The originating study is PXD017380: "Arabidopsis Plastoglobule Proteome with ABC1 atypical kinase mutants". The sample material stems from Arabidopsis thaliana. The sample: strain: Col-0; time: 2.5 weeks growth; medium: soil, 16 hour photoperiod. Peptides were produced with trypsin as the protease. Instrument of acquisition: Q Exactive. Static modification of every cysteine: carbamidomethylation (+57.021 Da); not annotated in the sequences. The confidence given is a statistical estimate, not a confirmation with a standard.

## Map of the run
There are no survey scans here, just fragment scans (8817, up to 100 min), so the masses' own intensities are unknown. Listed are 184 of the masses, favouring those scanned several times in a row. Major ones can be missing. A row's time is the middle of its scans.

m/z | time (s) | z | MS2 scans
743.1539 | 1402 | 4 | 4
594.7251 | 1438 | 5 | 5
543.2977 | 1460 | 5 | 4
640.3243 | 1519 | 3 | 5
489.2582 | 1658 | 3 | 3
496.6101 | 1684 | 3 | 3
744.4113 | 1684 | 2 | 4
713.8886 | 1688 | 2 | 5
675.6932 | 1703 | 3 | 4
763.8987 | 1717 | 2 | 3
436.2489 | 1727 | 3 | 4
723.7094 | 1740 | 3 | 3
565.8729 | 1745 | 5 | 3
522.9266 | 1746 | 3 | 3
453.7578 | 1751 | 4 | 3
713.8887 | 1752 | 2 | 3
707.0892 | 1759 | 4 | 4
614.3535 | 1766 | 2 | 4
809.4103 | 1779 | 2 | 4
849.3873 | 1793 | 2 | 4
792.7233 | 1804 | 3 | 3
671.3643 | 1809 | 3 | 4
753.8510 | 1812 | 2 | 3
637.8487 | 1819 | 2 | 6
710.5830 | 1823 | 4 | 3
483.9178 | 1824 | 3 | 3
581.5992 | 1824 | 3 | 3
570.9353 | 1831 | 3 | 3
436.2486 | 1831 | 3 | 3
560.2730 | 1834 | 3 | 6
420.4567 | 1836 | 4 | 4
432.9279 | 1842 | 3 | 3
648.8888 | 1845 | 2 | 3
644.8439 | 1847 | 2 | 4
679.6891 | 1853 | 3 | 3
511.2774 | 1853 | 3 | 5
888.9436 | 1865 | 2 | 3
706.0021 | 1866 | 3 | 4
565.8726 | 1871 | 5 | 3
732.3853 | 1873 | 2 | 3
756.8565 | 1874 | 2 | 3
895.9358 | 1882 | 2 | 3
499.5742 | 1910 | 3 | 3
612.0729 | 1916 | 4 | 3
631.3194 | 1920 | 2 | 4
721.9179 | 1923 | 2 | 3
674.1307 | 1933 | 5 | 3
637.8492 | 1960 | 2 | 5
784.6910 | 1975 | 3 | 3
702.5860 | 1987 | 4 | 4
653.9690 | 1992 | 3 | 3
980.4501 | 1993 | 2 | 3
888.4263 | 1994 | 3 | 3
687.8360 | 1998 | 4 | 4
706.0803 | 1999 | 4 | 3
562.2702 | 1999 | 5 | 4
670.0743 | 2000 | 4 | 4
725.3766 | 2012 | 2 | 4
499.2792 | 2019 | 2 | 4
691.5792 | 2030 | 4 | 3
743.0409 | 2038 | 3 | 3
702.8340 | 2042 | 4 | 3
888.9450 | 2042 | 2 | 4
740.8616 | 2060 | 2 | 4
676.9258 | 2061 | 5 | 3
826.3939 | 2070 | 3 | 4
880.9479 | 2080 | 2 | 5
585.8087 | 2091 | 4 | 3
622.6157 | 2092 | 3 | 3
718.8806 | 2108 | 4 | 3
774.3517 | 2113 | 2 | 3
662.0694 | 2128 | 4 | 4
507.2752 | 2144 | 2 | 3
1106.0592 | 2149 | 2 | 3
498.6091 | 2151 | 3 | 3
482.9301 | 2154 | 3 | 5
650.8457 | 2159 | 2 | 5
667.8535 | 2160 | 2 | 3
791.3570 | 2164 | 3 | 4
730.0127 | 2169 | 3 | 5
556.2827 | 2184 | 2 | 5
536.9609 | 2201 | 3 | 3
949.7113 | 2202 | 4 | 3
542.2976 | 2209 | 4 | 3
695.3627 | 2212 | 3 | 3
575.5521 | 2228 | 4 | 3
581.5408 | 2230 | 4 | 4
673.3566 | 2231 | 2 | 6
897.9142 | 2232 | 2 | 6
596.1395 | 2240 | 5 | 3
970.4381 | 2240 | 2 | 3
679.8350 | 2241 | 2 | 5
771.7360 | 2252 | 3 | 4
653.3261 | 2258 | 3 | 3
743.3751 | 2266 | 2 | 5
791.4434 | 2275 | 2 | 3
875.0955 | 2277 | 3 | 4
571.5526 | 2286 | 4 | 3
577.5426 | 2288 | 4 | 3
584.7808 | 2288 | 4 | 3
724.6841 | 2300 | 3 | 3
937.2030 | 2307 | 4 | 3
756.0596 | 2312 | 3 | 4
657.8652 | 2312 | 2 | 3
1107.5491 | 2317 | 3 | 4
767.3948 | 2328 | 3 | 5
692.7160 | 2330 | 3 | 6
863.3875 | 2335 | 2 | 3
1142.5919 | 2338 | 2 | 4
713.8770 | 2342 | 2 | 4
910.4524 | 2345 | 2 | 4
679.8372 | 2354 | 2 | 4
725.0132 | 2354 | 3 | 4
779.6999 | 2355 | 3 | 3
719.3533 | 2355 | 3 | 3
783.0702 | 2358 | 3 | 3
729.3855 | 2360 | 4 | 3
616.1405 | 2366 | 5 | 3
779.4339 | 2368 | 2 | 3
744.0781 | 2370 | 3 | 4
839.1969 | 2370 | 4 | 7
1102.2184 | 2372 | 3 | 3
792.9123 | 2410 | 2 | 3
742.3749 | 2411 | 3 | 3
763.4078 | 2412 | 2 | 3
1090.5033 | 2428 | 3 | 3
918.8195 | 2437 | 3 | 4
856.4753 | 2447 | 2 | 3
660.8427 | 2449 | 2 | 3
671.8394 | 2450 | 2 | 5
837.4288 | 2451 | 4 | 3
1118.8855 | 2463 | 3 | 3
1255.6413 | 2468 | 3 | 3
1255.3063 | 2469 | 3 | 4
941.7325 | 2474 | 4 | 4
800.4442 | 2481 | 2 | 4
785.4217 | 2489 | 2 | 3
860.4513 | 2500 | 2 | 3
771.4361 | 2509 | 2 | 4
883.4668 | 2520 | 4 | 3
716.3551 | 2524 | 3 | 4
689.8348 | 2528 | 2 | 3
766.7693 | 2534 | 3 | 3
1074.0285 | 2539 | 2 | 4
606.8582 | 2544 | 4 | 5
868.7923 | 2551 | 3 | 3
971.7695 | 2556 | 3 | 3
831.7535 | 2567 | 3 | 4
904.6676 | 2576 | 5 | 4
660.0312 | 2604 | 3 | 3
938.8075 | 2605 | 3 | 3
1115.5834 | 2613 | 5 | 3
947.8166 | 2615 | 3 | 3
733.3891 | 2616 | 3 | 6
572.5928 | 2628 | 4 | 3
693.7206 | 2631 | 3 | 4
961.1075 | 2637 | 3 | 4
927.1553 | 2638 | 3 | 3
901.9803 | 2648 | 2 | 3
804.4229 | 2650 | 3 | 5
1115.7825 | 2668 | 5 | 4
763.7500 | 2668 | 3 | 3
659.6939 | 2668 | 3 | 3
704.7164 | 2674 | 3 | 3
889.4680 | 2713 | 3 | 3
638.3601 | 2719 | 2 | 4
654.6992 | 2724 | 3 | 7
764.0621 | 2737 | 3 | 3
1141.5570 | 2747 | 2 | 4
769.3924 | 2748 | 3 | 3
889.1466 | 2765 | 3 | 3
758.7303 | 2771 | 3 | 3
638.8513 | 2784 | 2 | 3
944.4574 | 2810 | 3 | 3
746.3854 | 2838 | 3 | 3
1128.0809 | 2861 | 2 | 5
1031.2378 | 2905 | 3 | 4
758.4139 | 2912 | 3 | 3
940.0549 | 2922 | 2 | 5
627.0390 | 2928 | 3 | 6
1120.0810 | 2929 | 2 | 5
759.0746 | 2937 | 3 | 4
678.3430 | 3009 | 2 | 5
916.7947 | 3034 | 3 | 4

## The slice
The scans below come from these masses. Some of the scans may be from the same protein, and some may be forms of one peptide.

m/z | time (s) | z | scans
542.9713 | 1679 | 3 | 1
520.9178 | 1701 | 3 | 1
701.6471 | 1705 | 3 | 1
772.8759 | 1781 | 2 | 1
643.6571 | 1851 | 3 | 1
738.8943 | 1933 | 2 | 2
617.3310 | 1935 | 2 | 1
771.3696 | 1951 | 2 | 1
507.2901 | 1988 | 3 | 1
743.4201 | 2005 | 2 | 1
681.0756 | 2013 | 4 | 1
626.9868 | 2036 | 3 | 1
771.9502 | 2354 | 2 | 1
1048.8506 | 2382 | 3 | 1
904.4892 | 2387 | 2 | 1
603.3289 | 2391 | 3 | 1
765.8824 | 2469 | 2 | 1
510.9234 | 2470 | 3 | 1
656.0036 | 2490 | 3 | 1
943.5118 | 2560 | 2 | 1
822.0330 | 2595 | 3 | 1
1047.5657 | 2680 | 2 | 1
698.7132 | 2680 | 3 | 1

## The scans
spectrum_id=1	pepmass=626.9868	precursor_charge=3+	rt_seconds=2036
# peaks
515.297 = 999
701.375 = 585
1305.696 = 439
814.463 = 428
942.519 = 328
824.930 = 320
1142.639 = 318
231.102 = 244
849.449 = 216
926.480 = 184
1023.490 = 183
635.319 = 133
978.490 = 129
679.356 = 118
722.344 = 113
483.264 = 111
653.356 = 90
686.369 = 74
Matched peaks: {"y4": 515.30, "y5": 701.38, "y10": 1305.70, "y6": 814.46, "y7": 942.52, "y13²⁺": 824.93, "y9": 1142.64, "y10²⁺": 653.36}
Assignment: TENTQYSLQLWPDRK (prob. 0.99)
From: Probable glutamyl endopeptidase, chloroplastic (GEP, Q8VZF3)

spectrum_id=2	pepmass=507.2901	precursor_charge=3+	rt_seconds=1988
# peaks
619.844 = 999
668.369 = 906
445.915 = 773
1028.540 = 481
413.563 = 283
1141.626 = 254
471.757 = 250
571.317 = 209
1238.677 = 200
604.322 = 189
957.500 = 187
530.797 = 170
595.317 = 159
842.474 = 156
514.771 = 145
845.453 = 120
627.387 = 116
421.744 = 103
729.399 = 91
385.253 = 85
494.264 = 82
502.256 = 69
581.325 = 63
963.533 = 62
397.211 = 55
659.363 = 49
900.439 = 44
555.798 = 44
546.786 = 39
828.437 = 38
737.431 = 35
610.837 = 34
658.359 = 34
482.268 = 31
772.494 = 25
Matched peaks: {"y11²⁺": 619.84, "y12²⁺": 668.37, "y12³⁺": 445.92, "y9": 1028.54, "y11³⁺": 413.56, "y10": 1141.63, "y10²⁺": 571.32, "y11": 1238.68, "y8": 957.50, "y7": 842.47, "y9²⁺": 514.77, "y7²⁺": 421.74, "y6": 729.40, "PPLAD internal": 494.26, "y4": 502.26, "PLAD internal": 397.21, "y12-H2O²⁺": 659.36, "y11-H2O²⁺": 610.84, "y5": 658.36}
Assignment: ALPPLADLARPEEK (prob. 0.99)
From: Probable glutamyl endopeptidase, chloroplastic (GEP, Q8VZF3)

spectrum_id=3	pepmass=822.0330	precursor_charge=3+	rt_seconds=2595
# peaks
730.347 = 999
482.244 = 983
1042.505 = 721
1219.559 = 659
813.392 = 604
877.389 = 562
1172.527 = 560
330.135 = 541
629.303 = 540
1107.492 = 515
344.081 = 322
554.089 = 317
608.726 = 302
Matched peaks: {"y6": 730.35, "y4": 482.24, "y10": 1219.56, "y7-CH4SO": 813.39, "y7": 877.39, "b3": 330.14, "y5": 629.30}
Assignment: EAEFFSFGTNDLTQM(ox)TFGYSR (prob. 0.90)
From: Pyruvate, phosphate dikinase 1, chloroplastic (PPDK, O23404)

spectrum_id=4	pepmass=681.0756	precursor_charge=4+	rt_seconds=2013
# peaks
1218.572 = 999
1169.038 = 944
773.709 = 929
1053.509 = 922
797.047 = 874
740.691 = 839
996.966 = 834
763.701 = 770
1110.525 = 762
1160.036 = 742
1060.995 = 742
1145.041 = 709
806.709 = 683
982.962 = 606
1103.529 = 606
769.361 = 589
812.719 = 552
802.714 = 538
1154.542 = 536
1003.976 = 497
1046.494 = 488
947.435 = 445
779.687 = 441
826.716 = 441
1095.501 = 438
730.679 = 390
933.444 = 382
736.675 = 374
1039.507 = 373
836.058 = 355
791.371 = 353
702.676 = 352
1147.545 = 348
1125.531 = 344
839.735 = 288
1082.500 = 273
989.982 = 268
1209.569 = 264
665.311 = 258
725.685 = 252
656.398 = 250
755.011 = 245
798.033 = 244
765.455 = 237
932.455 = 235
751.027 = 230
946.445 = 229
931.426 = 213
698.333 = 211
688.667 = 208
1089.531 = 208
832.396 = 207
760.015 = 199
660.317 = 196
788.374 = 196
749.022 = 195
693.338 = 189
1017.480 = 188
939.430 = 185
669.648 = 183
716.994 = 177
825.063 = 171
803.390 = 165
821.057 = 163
Matched peaks: -
Assignment: unknown

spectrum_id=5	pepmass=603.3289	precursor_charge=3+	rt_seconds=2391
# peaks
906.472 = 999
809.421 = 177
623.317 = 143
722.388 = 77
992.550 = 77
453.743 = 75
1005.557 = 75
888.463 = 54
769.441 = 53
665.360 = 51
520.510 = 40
Matched peaks: {"y8": 906.47, "y7": 809.42, "y5": 623.32, "y6": 722.39, "y8²⁺": 453.74, "y8-H2O": 888.46}
Assignment: AIISGLTM(ox)VPSVGDIYR (prob. 0.90)
From: Polyribonucleotide nucleotidyltransferase 1, chloroplastic (PNP1, Q8GZQ3)

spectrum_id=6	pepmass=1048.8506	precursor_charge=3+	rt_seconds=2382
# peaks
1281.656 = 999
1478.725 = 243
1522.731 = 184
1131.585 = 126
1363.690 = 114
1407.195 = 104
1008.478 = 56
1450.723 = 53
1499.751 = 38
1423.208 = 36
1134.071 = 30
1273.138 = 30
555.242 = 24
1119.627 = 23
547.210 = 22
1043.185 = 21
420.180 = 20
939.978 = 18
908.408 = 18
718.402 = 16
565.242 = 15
Matched peaks: -
Assignment: no peptide assigned

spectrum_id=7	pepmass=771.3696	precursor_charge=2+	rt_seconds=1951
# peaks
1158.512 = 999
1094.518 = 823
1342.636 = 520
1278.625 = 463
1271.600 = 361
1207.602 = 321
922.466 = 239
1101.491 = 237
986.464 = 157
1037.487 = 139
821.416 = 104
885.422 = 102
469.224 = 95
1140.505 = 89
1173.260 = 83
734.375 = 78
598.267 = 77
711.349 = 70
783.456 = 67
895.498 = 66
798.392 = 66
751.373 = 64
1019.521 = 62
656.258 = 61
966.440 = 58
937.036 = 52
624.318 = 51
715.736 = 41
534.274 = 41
Matched peaks: {"y10": 1158.51, "y10-CH4SO": 1094.52, "y12": 1342.64, "y11": 1271.60, "y11-CH4SO": 1207.60, "y8-CH4SO": 922.47, "y9": 1101.49, "y8": 986.46, "y9-CH4SO": 1037.49, "y7-CH4SO": 821.42, "y7": 885.42, "y3": 469.22, "y10-H2O": 1140.51, "y4": 598.27, "y5": 711.35, "y6": 798.39}
Assignment: AQALGDTSSLEFM(ox)R (prob. 0.99)
From: Heat shock protein 90-5, chloroplastic (HSP90-5, Q9SIF2)

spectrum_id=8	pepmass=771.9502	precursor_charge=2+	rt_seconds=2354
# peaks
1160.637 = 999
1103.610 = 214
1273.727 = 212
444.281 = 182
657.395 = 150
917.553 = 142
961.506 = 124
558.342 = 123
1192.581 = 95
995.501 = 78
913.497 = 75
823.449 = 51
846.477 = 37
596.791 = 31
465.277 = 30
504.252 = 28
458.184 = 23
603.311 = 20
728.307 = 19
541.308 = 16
Matched peaks: {"y11": 1160.64, "y10": 1103.61, "y12": 1273.73, "y4": 444.28, "y6": 657.40, "y8": 917.55, "y5-NH3": 541.31}
Assignment: VGLIGGEFIVNPTVK (prob. 0.90)
From: Polyribonucleotide nucleotidyltransferase 1, chloroplastic (PNP1, Q8GZQ3)

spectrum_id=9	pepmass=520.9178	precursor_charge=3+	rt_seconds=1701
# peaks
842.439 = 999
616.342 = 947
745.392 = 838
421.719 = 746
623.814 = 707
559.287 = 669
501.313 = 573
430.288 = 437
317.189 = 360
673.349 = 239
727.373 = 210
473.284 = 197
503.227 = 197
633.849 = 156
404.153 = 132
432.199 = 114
Matched peaks: {"y8": 842.44, "y6": 616.34, "y7": 745.39, "y8²⁺": 421.72, "y5": 501.31, "y3": 317.19, "y7-H2O": 727.37, "b5": 503.23, "b4": 432.20}
Assignment: VM(ox)ANADTPEDAIAAR (prob. 0.99)
From: Pyruvate, phosphate dikinase 1, chloroplastic (PPDK, O23404)

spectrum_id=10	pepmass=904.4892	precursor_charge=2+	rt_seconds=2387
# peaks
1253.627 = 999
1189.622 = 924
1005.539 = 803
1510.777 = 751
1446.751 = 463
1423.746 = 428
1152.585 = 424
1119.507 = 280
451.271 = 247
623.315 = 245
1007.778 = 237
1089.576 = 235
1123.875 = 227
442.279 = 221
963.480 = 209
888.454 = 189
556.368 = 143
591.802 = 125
Matched peaks: {"y11": 1253.63, "y9": 1005.54, "y14": 1510.78, "y13": 1423.75, "y10": 1152.59, "y3": 451.27, "y5": 623.32, "b5": 442.28, "y8-H2O": 888.45}
Assignment: AIISGLTM(ox)VPSVGDIYR (prob. 0.90)
From: Polyribonucleotide nucleotidyltransferase 1, chloroplastic (PNP1, Q8GZQ3)

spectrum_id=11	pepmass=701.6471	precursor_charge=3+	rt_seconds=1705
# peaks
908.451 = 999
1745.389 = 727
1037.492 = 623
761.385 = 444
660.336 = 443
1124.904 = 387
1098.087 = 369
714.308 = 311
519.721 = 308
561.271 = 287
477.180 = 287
Matched peaks: {"y7": 908.45, "y8": 1037.49, "y6": 761.39, "y5": 660.34, "y4": 561.27, "b7²⁺": 477.18}
Assignment: HYKDM(ox)M(ox)DIEFTVQEER (prob. 0.90)
From: Pyruvate, phosphate dikinase 1, chloroplastic (PPDK, O23404)

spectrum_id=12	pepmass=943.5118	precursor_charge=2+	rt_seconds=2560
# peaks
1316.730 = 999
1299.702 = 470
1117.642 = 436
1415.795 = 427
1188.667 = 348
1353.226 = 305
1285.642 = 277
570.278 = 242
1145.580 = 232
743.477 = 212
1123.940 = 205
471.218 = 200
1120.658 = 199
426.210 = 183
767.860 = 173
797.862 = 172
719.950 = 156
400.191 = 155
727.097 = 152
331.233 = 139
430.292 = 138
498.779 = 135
Matched peaks: {"y12": 1316.73, "y12-NH3": 1299.70, "y10": 1117.64, "y13": 1415.80, "y11": 1188.67, "b6": 570.28, "y7": 743.48, "b5": 471.22, "y3": 331.23}
Assignment: VGQDAVQATCIAIEVLAK (prob. 0.90)
From: Polyribonucleotide nucleotidyltransferase 1, chloroplastic (PNP1, Q8GZQ3)

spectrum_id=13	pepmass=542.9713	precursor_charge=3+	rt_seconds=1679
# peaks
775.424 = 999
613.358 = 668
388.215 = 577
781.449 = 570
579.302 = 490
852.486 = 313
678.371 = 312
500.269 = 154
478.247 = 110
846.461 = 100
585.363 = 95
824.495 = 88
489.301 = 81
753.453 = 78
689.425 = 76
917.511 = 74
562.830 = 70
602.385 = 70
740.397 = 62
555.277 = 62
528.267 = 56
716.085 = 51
Matched peaks: {"y7": 775.42, "b5": 613.36, "y7²⁺": 388.22, "b7": 781.45, "y5": 579.30, "b8": 852.49, "y6": 678.37, "b4": 500.27, "y8": 846.46, "a5": 585.36, "a8": 824.50, "a7": 753.45, "PVTTE internal": 528.27}
Assignment: KEEILPAAPVTTETK (prob. 0.99)
From: Patellin-2 (PATL2, Q56ZI2)

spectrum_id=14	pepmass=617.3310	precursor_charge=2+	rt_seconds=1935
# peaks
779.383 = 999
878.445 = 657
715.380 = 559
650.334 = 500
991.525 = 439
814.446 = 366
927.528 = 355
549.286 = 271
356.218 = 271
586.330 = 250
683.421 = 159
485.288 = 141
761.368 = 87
Matched peaks: {"y7": 779.38, "y8": 878.45, "y7-CH4SO": 715.38, "y6": 650.33, "y9": 991.53, "y8-CH4SO": 814.45, "y9-CH4SO": 927.53, "y5": 549.29, "b3": 356.22, "y6-CH4SO": 586.33, "y5-CH4SO": 485.29, "y7-H2O": 761.37}
Assignment: EILVETGLM(ox)GR (prob. 0.99)
From: Polyribonucleotide nucleotidyltransferase 1, chloroplastic (PNP1, Q8GZQ3)

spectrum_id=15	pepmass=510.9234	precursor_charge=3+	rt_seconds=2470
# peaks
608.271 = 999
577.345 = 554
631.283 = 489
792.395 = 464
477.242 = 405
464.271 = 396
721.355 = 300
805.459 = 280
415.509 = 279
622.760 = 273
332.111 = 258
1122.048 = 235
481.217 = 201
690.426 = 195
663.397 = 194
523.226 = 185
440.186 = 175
Matched peaks: {"y5": 608.27, "y7": 792.40, "y6": 721.36, "b4-H2O": 523.23, "b3": 440.19}
Assignment: YFETVVALMSDQK (prob. 0.90)
From: Probable glutamyl endopeptidase, chloroplastic (GEP, Q8VZF3)

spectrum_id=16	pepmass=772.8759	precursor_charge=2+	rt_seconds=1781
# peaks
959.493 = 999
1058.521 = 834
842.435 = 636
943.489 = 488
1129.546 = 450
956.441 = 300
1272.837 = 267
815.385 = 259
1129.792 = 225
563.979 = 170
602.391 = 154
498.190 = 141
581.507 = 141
Matched peaks: {"y10": 1058.52, "y8": 842.44, "y9": 943.49, "y11": 1129.55}
Assignment: VMANADTPEDAIAAR (prob. 0.90)
From: Pyruvate, phosphate dikinase 1, chloroplastic (PPDK, O23404)

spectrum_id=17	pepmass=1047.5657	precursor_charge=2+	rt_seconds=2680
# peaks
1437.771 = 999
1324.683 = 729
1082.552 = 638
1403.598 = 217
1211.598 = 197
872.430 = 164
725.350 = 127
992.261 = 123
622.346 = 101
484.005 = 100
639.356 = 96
Matched peaks: {"y12": 1437.77, "y11": 1324.68, "y9": 1082.55, "y10": 1211.60, "y6": 725.35}
Assignment: TLGTNAVLLEPIFSFSEQK (prob. 0.90)
From: Isoamylase 2, chloroplastic (ISA2, Q8L735)

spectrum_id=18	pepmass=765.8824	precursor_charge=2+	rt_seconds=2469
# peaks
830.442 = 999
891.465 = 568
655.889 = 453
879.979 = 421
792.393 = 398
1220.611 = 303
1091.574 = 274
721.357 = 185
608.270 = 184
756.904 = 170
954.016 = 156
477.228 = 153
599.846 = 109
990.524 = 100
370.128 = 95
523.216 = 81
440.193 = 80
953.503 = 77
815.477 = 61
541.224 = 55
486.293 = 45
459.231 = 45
Same neutral mass as scan 15, in a different charge state and at about the same time. The peaks in common include scan 15's y5, y6 and y7.
Matched peaks: {"y8": 891.47, "y7": 792.39, "y11": 1220.61, "y10": 1091.57, "y6": 721.36, "y5": 608.27, "y4": 477.23, "y9": 990.52, "b4-H2O": 523.22, "b4": 541.22}
Assignment: YFETVVALMSDQK (prob. 0.99)
From: Probable glutamyl endopeptidase, chloroplastic (GEP, Q8VZF3)

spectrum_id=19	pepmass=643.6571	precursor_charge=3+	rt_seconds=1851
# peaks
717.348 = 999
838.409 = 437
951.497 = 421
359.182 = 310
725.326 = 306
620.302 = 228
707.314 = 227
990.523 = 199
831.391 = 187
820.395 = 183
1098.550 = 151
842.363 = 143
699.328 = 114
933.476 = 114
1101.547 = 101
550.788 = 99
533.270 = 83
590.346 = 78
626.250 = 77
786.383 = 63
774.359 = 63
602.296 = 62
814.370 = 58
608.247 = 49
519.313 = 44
Matched peaks: {"y6": 717.35, "b8": 838.41, "b9": 951.50, "y6²⁺": 359.18, "b7": 725.33, "y5": 620.30, "b7-H2O": 707.31, "y7": 831.39, "b8-H2O": 820.40, "b10": 1098.55, "b9-H2O": 933.48, "y4": 533.27, "b6": 626.25, "y5-H2O": 602.30, "y7-NH3": 814.37, "b6-H2O": 608.25}
Assignment: EGNSHTVILFNPSEQTR (prob. 0.99)
From: Alpha-mannosidase 2 (GMII, Q9LFR0)

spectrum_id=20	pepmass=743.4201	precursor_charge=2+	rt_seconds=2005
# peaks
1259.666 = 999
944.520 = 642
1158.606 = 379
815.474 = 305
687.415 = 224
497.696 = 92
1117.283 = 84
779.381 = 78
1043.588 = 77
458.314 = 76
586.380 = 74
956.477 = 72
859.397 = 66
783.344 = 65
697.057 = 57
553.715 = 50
Matched peaks: {"y11": 1259.67, "y8": 944.52, "y10": 1158.61, "y7": 815.47, "y6": 687.42, "y9": 1043.59, "y4": 458.31}
Assignment: ILTDVEQTQALVR (prob. 0.99)
From: Serrate RNA effector molecule (SE, Q9ZVD0)

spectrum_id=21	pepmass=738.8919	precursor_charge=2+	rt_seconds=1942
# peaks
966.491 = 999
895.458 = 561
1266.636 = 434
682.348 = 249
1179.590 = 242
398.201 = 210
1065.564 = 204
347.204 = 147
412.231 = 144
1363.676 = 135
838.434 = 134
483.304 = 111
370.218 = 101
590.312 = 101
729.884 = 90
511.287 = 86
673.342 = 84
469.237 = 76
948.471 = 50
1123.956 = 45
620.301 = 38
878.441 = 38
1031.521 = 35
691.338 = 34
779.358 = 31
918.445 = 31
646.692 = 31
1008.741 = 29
Matched peaks: {"y10": 966.49, "y9": 895.46, "y13": 1266.64, "y14²⁺": 682.35, "y12": 1179.59, "PSNV internal": 398.20, "y11": 1065.56, "y14": 1363.68, "y8": 838.43, "y6": 590.31, "prec-H2O²⁺": 729.88, "b5": 511.29, "y14-H2O²⁺": 673.34, "y10-H2O": 948.47, "y9-NH3": 878.44, "b11": 1031.52}
Assignment: LPSNVAGTFSGVAEK (prob. 0.99)
From: Isoamylase 2, chloroplastic (ISA2, Q8L735)

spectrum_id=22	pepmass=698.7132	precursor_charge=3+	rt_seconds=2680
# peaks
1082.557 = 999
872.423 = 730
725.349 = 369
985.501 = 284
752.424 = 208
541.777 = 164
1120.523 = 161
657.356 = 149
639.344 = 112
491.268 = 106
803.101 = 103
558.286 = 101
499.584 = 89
Matched peaks: {"y9": 1082.56, "y7": 872.42, "y6": 725.35, "y8": 985.50, "b8-H2O": 752.42, "y9²⁺": 541.78, "b7": 657.36, "b7-H2O": 639.34, "b6": 558.29}
Assignment: TLGTNAVLLEPIFSFSEQK (prob. 0.90)
From: Isoamylase 2, chloroplastic (ISA2, Q8L735)

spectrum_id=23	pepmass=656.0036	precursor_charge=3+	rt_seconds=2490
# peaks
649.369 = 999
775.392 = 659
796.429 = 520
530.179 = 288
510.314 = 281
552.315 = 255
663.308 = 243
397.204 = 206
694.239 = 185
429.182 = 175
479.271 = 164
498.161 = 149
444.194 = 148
Matched peaks: {"y5": 649.37, "y6": 796.43, "y4": 552.32, "y11²⁺": 663.31, "b4-H2O": 397.20}
Assignment: ALETILPSDDDFPYTIR (prob. 0.90)
From: Polyribonucleotide nucleotidyltransferase 1, chloroplastic (PNP1, Q8GZQ3)

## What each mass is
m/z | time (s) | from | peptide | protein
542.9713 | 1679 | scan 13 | KEEILPAAPVTTETK | PATL2
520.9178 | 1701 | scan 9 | VM(ox)ANADTPEDAIAAR | PPDK
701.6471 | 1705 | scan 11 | HYKDM(ox)M(ox)DIEFTVQEER | PPDK
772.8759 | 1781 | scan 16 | VMANADTPEDAIAAR | PPDK
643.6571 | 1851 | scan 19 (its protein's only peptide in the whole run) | EGNSHTVILFNPSEQTR | GMII (rests on one peptide)
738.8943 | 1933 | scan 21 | LPSNVAGTFSGVAEK | ISA2
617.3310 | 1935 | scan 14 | EILVETGLM(ox)GR | PNP1
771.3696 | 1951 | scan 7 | AQALGDTSSLEFM(ox)R | HSP90-5
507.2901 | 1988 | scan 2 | ALPPLADLARPEEK | GEP
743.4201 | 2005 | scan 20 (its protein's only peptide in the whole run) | ILTDVEQTQALVR | SE (rests on one peptide)
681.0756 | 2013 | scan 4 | not assigned | -
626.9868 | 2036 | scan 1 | TENTQYSLQLWPDRK | GEP
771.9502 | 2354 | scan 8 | VGLIGGEFIVNPTVK | PNP1
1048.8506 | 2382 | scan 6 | not assigned | -
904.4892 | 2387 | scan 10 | AIISGLTM(ox)VPSVGDIYR | PNP1
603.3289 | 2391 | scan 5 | AIISGLTM(ox)VPSVGDIYR | PNP1
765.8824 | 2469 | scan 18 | YFETVVALMSDQK | GEP
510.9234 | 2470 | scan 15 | YFETVVALMSDQK | GEP
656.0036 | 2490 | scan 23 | ALETILPSDDDFPYTIR | PNP1
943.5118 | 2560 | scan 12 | VGQDAVQATCIAIEVLAK | PNP1
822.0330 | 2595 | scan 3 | EAEFFSFGTNDLTQM(ox)TFGYSR | PPDK
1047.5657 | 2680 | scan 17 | TLGTNAVLLEPIFSFSEQK | ISA2
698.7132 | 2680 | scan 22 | TLGTNAVLLEPIFSFSEQK | ISA2

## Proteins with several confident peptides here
- Scans 1, 2, 15 and 18: 3 peptides of Probable glutamyl endopeptidase, chloroplastic (GEP, Q8VZF3). These scans cover residues 145-158, 588-600 and 619-633 of its 960 residues.
- Scans 3, 9, 11 and 16: 3 peptides of Pyruvate, phosphate dikinase 1, chloroplastic (PPDK, O23404). These scans cover residues 405-420, 626-640 and 850-870 of its 963 residues.
- Scans 5, 8, 10, 12, 14 and 23: 5 peptides of Polyribonucleotide nucleotidyltransferase 1, chloroplastic (PNP1, Q8GZQ3). These scans cover residues 98-108, 237-251, 290-307, 543-559 and 750-766 of its 922 residues.
- Scans 17, 21 and 22: 2 peptides of Isoamylase 2, chloroplastic (ISA2, Q8L735). These scans cover residues 382-396 and 402-420 of its 882 residues.